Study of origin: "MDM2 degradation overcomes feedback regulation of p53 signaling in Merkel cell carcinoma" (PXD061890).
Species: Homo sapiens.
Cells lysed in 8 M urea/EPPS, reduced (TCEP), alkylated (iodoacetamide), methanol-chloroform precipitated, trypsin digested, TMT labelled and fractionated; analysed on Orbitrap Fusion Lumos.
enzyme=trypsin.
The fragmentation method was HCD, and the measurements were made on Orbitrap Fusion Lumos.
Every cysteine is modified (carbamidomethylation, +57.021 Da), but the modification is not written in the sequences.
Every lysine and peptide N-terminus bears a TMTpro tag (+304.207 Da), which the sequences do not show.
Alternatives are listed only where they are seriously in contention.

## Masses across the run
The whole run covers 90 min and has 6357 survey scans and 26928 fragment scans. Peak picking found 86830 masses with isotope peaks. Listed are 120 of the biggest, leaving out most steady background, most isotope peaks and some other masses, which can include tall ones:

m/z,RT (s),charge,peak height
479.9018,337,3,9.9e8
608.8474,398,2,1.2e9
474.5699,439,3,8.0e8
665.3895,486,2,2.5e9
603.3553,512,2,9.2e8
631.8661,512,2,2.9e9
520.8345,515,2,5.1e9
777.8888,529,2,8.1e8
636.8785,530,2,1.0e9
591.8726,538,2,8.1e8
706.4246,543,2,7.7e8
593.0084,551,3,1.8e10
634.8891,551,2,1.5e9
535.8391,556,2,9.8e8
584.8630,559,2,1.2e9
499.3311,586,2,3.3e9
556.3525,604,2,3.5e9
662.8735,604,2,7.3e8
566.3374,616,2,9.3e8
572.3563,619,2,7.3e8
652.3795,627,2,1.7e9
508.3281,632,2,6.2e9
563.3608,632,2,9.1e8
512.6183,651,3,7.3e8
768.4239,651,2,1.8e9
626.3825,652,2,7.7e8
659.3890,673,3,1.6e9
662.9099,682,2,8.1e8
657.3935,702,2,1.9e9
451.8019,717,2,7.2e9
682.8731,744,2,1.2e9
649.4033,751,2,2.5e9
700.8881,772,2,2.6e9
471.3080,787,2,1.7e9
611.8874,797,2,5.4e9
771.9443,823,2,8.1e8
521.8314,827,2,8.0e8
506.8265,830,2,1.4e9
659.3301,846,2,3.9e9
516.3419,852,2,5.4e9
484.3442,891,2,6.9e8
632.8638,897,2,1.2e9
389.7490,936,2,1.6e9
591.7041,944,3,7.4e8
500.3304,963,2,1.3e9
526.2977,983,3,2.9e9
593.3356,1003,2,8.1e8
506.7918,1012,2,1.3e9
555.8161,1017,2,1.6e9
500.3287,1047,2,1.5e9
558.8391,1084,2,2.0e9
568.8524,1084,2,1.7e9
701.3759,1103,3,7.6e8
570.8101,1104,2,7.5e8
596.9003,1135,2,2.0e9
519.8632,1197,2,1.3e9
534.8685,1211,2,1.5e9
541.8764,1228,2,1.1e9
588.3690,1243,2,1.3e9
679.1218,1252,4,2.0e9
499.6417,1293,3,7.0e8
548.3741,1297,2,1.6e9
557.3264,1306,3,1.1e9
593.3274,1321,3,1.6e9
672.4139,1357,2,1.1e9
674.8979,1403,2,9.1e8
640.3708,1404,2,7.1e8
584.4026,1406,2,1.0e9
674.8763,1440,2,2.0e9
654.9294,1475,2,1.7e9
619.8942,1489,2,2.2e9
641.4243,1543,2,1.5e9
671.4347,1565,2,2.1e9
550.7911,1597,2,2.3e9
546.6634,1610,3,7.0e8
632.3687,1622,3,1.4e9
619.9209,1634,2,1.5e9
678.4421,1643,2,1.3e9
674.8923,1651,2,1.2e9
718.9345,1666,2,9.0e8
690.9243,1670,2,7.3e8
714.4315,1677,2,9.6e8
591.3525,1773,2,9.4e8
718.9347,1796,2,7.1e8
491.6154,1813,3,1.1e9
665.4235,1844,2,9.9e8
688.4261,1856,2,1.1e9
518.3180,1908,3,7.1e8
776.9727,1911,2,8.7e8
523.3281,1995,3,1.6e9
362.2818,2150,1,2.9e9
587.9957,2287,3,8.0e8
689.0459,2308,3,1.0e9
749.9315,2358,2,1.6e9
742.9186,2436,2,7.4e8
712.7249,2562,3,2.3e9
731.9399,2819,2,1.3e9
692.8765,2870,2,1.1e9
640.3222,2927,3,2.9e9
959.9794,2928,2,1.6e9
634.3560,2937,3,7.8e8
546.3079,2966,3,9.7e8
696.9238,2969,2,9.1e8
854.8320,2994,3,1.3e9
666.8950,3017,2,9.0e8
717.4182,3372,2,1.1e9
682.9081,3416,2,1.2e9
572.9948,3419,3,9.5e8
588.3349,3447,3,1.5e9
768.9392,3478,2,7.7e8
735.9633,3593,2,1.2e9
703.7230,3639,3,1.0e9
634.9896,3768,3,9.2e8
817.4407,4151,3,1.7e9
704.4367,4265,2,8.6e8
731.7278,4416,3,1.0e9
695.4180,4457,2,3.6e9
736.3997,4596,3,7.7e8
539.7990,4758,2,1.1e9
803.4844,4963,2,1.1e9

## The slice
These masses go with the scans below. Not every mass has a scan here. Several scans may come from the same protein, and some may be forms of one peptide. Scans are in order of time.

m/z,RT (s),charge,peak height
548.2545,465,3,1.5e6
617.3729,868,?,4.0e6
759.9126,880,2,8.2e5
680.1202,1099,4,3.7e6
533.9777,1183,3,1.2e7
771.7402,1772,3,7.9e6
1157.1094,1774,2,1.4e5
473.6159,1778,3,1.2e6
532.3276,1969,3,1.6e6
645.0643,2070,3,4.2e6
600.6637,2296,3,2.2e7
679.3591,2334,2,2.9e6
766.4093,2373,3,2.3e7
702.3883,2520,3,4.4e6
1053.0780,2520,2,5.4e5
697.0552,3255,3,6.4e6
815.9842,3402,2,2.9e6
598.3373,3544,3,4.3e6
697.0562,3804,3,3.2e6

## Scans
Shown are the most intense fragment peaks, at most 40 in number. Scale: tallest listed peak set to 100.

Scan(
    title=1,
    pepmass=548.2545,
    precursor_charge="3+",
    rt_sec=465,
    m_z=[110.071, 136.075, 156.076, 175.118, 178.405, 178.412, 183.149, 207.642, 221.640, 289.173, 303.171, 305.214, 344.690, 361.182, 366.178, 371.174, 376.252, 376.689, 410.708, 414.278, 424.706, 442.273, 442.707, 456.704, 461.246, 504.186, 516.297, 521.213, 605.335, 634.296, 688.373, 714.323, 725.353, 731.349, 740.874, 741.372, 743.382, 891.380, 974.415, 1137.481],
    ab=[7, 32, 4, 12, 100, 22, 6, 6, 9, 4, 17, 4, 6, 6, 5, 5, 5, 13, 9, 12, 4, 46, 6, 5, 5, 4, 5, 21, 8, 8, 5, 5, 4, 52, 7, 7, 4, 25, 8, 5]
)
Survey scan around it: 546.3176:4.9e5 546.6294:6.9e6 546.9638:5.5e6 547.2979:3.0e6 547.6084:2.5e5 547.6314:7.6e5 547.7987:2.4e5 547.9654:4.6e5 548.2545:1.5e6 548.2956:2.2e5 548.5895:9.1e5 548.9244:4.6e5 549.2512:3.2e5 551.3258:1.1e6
Sequence: HYM(+15.99)CPICGER
Estimated probability: 99%
Protein: Zinc finger protein 423 (ZNF423, Q2M1K9) (or a close relative)
Marked peaks: 175.118 = y1; 361.182 = y3; 521.213 = y4; 634.296 = y5; 731.349 = y6; 366.178 = y6++; 891.380 = y7; 442.273 = b1; 221.640 = b1++; 605.335 = b2; 303.171 = b2++; 376.689 = b3++; 456.704 = b4++; 504.186 = y4-NH3; 714.323 = y6-NH3; 974.415 = y8-CH4SO; 1137.481 = y9-CH4SO; 688.373 = b3-CH4SO; 414.278 = a1; 371.174 = internal CPI; 110.071 = imm(H); 136.075 = imm(Y); 305.214 = intact tag

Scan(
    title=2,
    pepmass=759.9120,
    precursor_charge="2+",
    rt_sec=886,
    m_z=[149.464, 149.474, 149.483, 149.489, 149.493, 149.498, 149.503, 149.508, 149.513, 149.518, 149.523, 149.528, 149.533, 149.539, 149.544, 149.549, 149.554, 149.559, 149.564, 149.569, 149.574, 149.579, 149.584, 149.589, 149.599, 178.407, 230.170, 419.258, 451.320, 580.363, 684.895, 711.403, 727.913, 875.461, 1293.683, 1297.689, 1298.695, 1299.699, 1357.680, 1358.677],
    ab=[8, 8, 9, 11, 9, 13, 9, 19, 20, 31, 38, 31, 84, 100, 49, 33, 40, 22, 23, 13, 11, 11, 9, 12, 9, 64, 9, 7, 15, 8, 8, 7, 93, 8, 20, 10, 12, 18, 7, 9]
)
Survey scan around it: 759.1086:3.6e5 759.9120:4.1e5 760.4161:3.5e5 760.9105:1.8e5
Sequence: NM(+15.99)ELMEK
Estimated probability: 80%
Next best: M(+15.99)NELMEK (5%)
Protein: ATPase PAAT (PAAT, Q9H8K7), if the peptide is right
Marked peaks (first sequence): 451.320 = y1; 580.363 = y2; 711.403 = y3; 419.258 = b1; 875.461 = b5-CH4SO; 727.913 = precursor-CH4SO++

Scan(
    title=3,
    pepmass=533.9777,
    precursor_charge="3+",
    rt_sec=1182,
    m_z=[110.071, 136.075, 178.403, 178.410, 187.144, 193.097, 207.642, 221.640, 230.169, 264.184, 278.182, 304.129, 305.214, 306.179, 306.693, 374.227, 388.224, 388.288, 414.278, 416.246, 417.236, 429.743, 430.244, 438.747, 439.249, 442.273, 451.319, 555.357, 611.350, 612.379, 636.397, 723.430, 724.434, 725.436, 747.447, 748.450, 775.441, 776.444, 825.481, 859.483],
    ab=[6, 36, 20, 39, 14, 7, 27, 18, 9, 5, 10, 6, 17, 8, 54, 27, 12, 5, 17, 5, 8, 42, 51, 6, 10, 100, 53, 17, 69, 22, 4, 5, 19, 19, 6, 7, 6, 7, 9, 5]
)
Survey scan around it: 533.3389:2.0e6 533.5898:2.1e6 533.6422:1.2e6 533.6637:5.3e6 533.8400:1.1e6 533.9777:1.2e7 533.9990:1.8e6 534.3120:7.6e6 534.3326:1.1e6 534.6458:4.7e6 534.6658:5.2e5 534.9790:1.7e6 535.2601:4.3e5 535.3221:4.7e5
Sequence: HLGYTLCK
Estimated probability: 99%
Protein: E3 ubiquitin-protein ligase HUWE1 (HUWE1, Q7Z6Z7)
Marked peaks: 451.319 = y1; 611.350 = y2; 306.179 = y2++; 724.434 = y3; 825.481 = y4; 442.273 = b1; 221.640 = b1++; 555.357 = b2; 278.182 = b2++; 612.379 = b3; 306.693 = b3++; 775.441 = b4; 388.224 = b4++; 438.747 = b5++; 429.743 = b5-H2O++; 414.278 = a1; 747.447 = a4; 110.071 = imm(H); 136.075 = imm(Y); 305.214 = intact tag

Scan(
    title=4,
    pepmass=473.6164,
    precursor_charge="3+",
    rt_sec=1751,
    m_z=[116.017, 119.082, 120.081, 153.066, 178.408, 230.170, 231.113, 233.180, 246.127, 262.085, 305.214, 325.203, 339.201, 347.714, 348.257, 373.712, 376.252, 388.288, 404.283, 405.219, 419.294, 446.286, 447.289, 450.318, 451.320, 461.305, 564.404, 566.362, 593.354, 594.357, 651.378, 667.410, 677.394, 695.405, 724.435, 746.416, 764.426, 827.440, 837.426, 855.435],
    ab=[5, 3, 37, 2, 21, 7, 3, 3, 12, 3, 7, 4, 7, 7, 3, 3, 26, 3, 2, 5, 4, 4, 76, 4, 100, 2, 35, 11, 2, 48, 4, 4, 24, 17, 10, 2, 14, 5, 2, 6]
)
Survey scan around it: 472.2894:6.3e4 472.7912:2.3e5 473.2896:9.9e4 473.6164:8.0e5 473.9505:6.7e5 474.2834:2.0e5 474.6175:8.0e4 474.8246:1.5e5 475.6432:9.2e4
Sequence: AAFTCIK
Estimated probability: 99%
Protein: E3 ubiquitin-protein ligase HUWE1 (HUWE1, Q7Z6Z7)
Marked peaks: 451.320 = y1; 564.404 = y2; 724.435 = y3; 376.252 = b1; 447.289 = b2; 594.357 = b3; 695.405 = b4; 855.435 = b5; 677.394 = b4-H2O; 837.426 = b5-H2O; 348.257 = a1; 419.294 = a2; 566.362 = a3; 667.410 = a4; 827.440 = a5; 262.085 = internal TC; 120.081 = imm(F); 305.214 = intact tag

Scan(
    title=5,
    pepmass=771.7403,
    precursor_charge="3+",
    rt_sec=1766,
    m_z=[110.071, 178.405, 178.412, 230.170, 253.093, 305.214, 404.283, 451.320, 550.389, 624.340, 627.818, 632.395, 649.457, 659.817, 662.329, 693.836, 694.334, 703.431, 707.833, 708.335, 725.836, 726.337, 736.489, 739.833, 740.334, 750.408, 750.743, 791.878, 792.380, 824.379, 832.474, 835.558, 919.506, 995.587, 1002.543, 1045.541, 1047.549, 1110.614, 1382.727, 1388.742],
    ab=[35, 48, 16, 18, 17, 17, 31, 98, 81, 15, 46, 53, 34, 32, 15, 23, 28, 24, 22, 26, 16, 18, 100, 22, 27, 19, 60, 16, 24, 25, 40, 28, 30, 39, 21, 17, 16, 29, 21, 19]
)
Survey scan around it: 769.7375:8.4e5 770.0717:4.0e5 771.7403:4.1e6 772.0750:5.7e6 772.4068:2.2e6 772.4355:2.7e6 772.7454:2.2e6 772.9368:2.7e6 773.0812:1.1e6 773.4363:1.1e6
Sequence: VLDAESM(+15.99)HDCVSVVK
Estimated probability: 99%
Protein: E3 ubiquitin-protein ligase HUWE1 (HUWE1, Q7Z6Z7)
Marked peaks: 451.320 = y1; 550.389 = y2; 649.457 = y3; 736.489 = y4; 835.558 = y5; 995.587 = y6; 1110.614 = y7; 624.340 = y8++; 404.283 = b1; 632.395 = b3; 703.431 = b4; 832.474 = b5; 919.506 = b6; 659.817 = b9++; 739.833 = b10++; 1002.543 = b7-CH4SO; 750.408 = precursor-CH4SO+++; 253.093 = internal HD; 110.071 = imm(H); 305.214 = intact tag; 740.334 = b10++ 13C

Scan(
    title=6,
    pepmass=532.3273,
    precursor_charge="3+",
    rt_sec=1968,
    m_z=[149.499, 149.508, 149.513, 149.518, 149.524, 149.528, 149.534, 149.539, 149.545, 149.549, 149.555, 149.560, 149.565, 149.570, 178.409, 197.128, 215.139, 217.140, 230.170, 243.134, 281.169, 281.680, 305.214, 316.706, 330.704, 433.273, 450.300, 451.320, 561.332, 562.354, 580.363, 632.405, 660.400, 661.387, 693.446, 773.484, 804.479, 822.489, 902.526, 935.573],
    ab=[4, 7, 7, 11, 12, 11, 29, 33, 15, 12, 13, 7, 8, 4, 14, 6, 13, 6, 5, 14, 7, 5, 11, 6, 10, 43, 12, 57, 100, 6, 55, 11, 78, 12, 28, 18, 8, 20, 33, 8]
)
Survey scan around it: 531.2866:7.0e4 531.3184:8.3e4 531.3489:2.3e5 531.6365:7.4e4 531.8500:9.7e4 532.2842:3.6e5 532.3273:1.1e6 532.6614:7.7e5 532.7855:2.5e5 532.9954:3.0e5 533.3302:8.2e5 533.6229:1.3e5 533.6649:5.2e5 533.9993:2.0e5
Sequence: QQVLELEK
Estimated probability: 99%
Protein: Homeobox protein Hox-D4 (HOXD4, P09016) (or a close relative)
Marked peaks: 451.320 = y1; 580.363 = y2; 693.446 = y3; 822.489 = y4; 935.573 = y5; 433.273 = b1; 561.332 = b2; 660.400 = b3; 773.484 = b4; 902.526 = b5; 562.354 = y2-H2O; 281.680 = y2-H2O++; 804.479 = y4-H2O; 632.405 = a3; 215.139 = internal LE-CO; 243.134 = internal LE; 305.214 = intact tag

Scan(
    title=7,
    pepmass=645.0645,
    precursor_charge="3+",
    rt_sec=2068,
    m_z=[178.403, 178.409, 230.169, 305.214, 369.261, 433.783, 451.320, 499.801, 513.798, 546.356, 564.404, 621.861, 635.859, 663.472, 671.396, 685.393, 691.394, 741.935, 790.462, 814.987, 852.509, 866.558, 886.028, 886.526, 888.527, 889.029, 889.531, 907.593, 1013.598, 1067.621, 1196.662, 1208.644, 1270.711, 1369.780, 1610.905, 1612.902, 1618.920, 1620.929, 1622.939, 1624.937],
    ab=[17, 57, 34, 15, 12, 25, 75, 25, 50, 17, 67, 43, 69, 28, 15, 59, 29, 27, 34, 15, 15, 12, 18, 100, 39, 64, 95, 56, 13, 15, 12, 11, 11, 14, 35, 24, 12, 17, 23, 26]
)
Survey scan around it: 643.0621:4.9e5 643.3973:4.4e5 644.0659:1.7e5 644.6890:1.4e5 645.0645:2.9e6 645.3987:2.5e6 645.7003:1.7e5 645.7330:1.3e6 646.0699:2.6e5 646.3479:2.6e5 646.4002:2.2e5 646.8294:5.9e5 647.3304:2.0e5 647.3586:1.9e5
Sequence: KECPFVIK
Estimated probability: 99%
Protein: E3 ubiquitin-protein ligase HUWE1 (HUWE1, Q7Z6Z7)
Marked peaks: 451.320 = y1; 564.404 = y2; 663.472 = y3; 907.593 = y5; 1067.621 = y6; 1196.662 = y7; 369.261 = b1++; 866.558 = b2; 433.783 = b2++; 513.798 = b3++; 1270.711 = b5; 635.859 = b5++; 1369.780 = b6; 685.393 = b6++; 741.935 = b7++; 305.214 = intact tag

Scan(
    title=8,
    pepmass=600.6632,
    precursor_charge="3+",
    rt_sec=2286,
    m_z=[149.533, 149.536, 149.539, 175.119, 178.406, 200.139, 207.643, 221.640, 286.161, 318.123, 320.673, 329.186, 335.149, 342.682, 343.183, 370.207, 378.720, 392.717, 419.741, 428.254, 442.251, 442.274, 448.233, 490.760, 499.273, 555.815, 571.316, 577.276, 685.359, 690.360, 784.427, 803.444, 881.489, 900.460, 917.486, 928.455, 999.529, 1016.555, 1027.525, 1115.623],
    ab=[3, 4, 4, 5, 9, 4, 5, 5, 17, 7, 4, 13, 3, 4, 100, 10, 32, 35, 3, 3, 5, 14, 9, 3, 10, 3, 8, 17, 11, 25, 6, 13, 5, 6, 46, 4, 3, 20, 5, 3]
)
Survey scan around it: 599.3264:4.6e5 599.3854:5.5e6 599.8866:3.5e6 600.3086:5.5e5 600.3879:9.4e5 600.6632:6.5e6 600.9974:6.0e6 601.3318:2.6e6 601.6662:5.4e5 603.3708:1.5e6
Sequence: HENVVNLIEICR
Estimated probability: 99%
Protein: Cyclin-dependent kinase 9 (CDK9, P50750)
Marked peaks: 175.119 = y1; 335.149 = y2; 448.233 = y3; 577.276 = y4; 690.360 = y5; 803.444 = y6; 917.486 = y7; 1016.555 = y8; 1115.623 = y9; 442.274 = b1; 221.640 = b1++; 571.316 = b2; 286.161 = b2++; 685.359 = b3; 343.183 = b3++; 784.427 = b4; 392.717 = b4++; 442.251 = b5++; 499.273 = b6++; 555.815 = b7++; 318.123 = y2-NH3; 900.460 = y7-NH3; 999.529 = y8-NH3; 490.760 = b6-NH3++

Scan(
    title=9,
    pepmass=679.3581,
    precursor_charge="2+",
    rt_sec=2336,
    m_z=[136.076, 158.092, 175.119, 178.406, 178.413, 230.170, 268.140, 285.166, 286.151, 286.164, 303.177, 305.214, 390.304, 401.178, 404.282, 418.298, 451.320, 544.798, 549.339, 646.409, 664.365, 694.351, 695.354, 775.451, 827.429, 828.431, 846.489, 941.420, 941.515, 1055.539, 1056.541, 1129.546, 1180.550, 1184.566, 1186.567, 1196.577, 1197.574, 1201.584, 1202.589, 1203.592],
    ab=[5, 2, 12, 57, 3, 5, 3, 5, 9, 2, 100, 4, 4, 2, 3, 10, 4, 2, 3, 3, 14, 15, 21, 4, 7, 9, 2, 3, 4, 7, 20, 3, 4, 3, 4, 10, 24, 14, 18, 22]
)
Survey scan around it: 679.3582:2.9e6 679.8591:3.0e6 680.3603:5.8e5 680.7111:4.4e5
Sequence: LMDYIDQR
Estimated probability: 99%
Protein: ATPase PAAT (PAAT, Q9H8K7)
Marked peaks: 175.119 = y1; 303.177 = y2; 694.351 = y5; 418.298 = b1; 549.339 = b2; 664.365 = b3; 827.429 = b4; 1055.539 = b6; 158.092 = y1-NH3; 285.166 = y2-H2O; 286.151 = y2-NH3; 401.178 = y3-NH3; 390.304 = a1; 136.076 = imm(Y); 305.214 = intact tag

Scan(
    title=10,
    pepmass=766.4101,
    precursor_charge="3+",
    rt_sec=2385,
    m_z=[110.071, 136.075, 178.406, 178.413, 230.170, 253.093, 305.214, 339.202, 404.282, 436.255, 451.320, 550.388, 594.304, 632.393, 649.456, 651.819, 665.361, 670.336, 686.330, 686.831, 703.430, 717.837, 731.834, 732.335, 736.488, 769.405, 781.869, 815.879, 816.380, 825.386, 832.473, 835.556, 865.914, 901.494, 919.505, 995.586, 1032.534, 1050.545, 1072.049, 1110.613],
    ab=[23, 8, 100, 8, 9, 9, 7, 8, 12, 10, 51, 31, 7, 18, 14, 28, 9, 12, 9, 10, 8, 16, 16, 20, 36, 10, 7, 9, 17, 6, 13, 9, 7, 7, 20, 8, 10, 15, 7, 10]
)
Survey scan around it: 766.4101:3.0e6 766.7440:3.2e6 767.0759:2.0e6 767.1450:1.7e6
Relative to scan 5, this peptide measures about 15.99 Da lighter. The peaks in common include that scan's b6, y1, y2, y3, y4, y5, y6 and y7. Moved by the same mass, divided by the ion's charge: that scan's b9++ to 651.819, b10++ to 731.834.
Sequence: VLDAESMHDCVSVVK
Estimated probability: 99%
Protein: E3 ubiquitin-protein ligase HUWE1 (HUWE1, Q7Z6Z7)
Marked peaks: 451.320 = y1; 550.388 = y2; 649.456 = y3; 736.488 = y4; 835.556 = y5; 995.586 = y6; 1110.613 = y7; 404.282 = b1; 632.393 = b3; 703.430 = b4; 832.473 = b5; 919.505 = b6; 1050.545 = b7; 594.304 = b8++; 651.819 = b9++; 731.834 = b10++; 901.494 = b6-H2O; 1032.534 = b7-H2O; 815.879 = b12-H2O++; 253.093 = internal HD; 110.071 = imm(H); 305.214 = intact tag; 732.335 = b10++ 13C

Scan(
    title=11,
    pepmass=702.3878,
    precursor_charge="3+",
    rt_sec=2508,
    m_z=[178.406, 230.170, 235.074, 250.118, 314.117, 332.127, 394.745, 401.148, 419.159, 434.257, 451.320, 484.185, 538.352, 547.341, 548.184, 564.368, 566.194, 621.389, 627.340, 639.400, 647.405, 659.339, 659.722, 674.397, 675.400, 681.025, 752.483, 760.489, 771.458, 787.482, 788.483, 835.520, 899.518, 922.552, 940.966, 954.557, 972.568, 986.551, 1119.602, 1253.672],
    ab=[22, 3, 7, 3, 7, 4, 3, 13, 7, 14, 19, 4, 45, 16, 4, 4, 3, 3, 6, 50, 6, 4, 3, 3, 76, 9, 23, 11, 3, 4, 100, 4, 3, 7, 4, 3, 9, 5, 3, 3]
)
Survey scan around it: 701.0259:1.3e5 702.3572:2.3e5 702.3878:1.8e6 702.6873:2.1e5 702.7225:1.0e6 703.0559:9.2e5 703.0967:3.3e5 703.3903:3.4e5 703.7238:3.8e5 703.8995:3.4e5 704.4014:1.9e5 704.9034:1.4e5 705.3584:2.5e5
Sequence: ELQLPSM(+15.99)SM(+15.99)LTSK
Estimated probability: 99%
Protein: E3 ubiquitin-protein ligase HUWE1 (HUWE1, Q7Z6Z7)
Marked peaks: 451.320 = y1; 538.352 = y2; 639.400 = y3; 752.483 = y4; 899.518 = y5; 986.551 = y6; 659.339 = y9++; 434.257 = b1; 547.341 = b2; 675.400 = b3; 788.483 = b4; 972.568 = b6; 1119.602 = b7; 621.389 = y3-H2O; 835.520 = y5-CH4SO; 922.552 = y6-CH4SO; 1253.672 = y9-CH4SO; 627.340 = y9-CH4SO++; 771.458 = b4-NH3; 954.557 = b6-H2O; 647.405 = a3; 760.489 = a4; 235.074 = internal SM(+15.99); 314.117 = internal PSM(+15.99)-H2O; 332.127 = internal PSM(+15.99); 419.159 = internal PSM(+15.99)S; 566.194 = internal PSM(+15.99)SM(+15.99)

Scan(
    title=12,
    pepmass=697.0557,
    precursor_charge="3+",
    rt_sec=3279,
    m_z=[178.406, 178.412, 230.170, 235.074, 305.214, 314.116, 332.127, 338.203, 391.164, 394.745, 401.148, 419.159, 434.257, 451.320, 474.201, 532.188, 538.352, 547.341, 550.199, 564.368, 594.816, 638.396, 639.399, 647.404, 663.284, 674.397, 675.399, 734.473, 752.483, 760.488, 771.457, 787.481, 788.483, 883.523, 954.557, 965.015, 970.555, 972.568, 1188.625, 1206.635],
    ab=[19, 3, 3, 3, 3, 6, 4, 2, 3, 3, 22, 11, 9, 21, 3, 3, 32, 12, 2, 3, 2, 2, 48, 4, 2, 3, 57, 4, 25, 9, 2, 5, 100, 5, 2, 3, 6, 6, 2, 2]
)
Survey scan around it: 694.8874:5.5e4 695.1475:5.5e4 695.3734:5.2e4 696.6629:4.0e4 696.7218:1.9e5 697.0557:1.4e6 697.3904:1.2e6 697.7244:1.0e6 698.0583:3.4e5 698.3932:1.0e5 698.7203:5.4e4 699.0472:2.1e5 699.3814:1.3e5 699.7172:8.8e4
Compared with scan 11, this peptide measures about 16.00 Da lighter. Shared peaks include scan 11's b2, b3, b4, b6, y1, y2, y3 and y4. Shifted by that mass: that scan's y5 to 883.523, y6 to 970.555.
Sequence: ELQLPSM(+15.99)SMLTSK
Estimated probability: 99%
Protein: E3 ubiquitin-protein ligase HUWE1 (HUWE1, Q7Z6Z7)
Marked peaks: 451.320 = y1; 538.352 = y2; 639.399 = y3; 752.483 = y4; 883.523 = y5; 970.555 = y6; 434.257 = b1; 547.341 = b2; 675.399 = b3; 788.483 = b4; 972.568 = b6; 1206.635 = b8; 734.473 = y4-H2O; 771.457 = b4-NH3; 954.557 = b6-H2O; 1188.625 = b8-H2O; 647.404 = a3; 760.488 = a4; 235.074 = internal SM(+15.99); 314.116 = internal PSM(+15.99)-H2O; 332.127 = internal PSM(+15.99); 419.159 = internal PSM(+15.99)S; 550.199 = internal PSM(+15.99)SM; 663.284 = internal PSM(+15.99)SML; 305.214 = intact tag

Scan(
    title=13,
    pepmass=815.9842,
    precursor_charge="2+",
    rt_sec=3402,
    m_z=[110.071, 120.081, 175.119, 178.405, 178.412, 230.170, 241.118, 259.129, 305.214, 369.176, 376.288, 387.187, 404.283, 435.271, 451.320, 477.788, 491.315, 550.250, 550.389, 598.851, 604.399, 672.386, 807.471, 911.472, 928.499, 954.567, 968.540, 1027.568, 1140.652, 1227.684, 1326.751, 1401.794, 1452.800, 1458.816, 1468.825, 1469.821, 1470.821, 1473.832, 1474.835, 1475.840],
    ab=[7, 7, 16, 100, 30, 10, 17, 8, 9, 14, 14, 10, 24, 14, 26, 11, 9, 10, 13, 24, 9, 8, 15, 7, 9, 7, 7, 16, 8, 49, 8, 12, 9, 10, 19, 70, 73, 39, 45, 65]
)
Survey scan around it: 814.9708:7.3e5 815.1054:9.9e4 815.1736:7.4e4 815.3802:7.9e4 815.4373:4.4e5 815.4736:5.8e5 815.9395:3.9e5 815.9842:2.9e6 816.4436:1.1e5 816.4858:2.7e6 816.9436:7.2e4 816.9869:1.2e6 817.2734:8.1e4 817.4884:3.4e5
Sequence: VSIVNHLEFLR
Estimated probability: 99%
Protein: E3 ubiquitin-protein ligase HUWE1 (HUWE1, Q7Z6Z7)
Marked peaks: 175.119 = y1; 435.271 = y3; 928.499 = y7; 1027.568 = y8; 1140.652 = y9; 1227.684 = y10; 404.283 = b1; 491.315 = b2; 604.399 = b3; 954.567 = b6; 477.788 = b6++; 598.851 = b8++; 672.386 = b9++; 911.472 = y7-NH3; 376.288 = a1; 807.471 = precursor-NH3++; 110.071 = imm(H); 120.081 = imm(F); 305.214 = intact tag

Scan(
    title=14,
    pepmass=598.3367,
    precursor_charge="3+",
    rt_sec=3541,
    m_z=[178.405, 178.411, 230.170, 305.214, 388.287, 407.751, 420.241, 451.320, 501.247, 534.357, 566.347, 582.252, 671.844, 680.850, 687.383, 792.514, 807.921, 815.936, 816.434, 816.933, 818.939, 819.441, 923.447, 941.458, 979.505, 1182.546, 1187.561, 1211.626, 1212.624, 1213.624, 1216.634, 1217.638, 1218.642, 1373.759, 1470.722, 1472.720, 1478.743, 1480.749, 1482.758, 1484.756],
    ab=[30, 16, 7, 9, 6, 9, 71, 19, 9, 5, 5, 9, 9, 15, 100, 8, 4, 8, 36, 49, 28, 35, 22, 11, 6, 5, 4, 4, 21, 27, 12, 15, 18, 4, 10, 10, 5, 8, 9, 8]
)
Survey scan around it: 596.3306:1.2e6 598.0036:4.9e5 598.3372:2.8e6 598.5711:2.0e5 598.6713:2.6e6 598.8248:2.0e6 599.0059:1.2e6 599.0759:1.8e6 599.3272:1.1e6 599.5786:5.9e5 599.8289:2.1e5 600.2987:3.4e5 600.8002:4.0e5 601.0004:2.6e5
Sequence: DPYALDLIDK + a sodium ion in place of a proton (+21.982 Da) (site open)
Estimated probability: 40%
Protein: Cyclin-dependent kinase 9 (CDK9, P50750), if the peptide is right
Marked peaks: 451.320 = y1; 566.347 = y2; 792.514 = y4; 1373.759 = y9; 687.383 = y9++; 420.241 = b1; 582.252 = internal PYALD(+21.98); 305.214 = intact tag

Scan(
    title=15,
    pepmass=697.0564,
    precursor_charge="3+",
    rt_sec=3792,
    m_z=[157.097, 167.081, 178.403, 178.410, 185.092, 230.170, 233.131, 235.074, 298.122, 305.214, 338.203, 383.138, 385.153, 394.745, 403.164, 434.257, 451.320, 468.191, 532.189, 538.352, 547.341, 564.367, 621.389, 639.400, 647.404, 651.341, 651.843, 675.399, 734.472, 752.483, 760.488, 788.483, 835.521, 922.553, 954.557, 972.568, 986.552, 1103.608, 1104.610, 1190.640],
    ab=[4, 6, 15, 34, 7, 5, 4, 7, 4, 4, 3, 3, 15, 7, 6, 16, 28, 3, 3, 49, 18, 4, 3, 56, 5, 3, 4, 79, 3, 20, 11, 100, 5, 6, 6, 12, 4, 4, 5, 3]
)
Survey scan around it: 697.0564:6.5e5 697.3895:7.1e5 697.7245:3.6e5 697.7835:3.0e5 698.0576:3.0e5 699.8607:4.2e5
Same precursor as scan 12, but 9 min later. A modification may sit on another residue here, which would move the fragments between the two sites. Recurring here: that scan's b2, b3, b4, b6, y1, y2, y3 and y4.
Sequence: ELQLPSMSM(+15.99)LTSK
Estimated probability: 99%
Protein: E3 ubiquitin-protein ligase HUWE1 (HUWE1, Q7Z6Z7)
Marked peaks: 451.320 = y1; 538.352 = y2; 639.400 = y3; 752.483 = y4; 986.552 = y6; 651.341 = y9++; 434.257 = b1; 547.341 = b2; 675.399 = b3; 788.483 = b4; 972.568 = b6; 1103.608 = b7; 1190.640 = b8; 621.389 = y3-H2O; 734.472 = y4-H2O; 835.521 = y5-CH4SO; 922.553 = y6-CH4SO; 954.557 = b6-H2O; 647.404 = a3; 760.488 = a4; 157.097 = internal PS-CO; 167.081 = internal PS-H2O; 185.092 = internal PS; 235.074 = internal SM(+15.99); 403.164 = internal PSMS; 305.214 = intact tag; 651.843 = y9++ 13C; 1104.610 = b7 13C

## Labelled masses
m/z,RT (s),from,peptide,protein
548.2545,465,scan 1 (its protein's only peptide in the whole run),HYM(+15.99)CPICGER,ZNF423 (or a close relative) (rests on one peptide)
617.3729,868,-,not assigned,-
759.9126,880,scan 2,NM(+15.99)ELMEK (uncertain),"PAAT, if the peptide is right"
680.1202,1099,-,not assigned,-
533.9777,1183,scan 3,HLGYTLCK,HUWE1
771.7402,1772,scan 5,VLDAESM(+15.99)HDCVSVVK,HUWE1
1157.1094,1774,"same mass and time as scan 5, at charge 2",VLDAESM(+15.99)HDCVSVVK,HUWE1
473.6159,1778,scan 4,AAFTCIK,HUWE1
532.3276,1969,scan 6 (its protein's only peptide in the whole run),QQVLELEK,HOXD4 (or a close relative) (rests on one peptide)
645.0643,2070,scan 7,KECPFVIK,HUWE1
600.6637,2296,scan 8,HENVVNLIEICR,CDK9
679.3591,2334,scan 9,LMDYIDQR,PAAT
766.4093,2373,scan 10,VLDAESMHDCVSVVK,HUWE1
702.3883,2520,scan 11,ELQLPSM(+15.99)SM(+15.99)LTSK,HUWE1
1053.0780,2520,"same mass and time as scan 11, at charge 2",ELQLPSM(+15.99)SM(+15.99)LTSK,HUWE1
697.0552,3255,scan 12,ELQLPSM(+15.99)SMLTSK,HUWE1
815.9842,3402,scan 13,VSIVNHLEFLR,HUWE1
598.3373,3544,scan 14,DPYALDLIDK with a sodium ion in place of a proton (+21.982 Da); the site is not settled (only a guess),"CDK9, if the peptide is right"
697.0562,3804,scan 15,ELQLPSMSM(+15.99)LTSK,HUWE1

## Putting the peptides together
- Scans 3, 4, 5, 7, 10, 11, 12, 13 and 15: 6 peptides of E3 ubiquitin-protein ligase HUWE1 (HUWE1, Q7Z6Z7). These scans cover residues 469-476, 1248-1254, 2657-2682, 3629-3636 and 3704-3716 of its 4374 residues.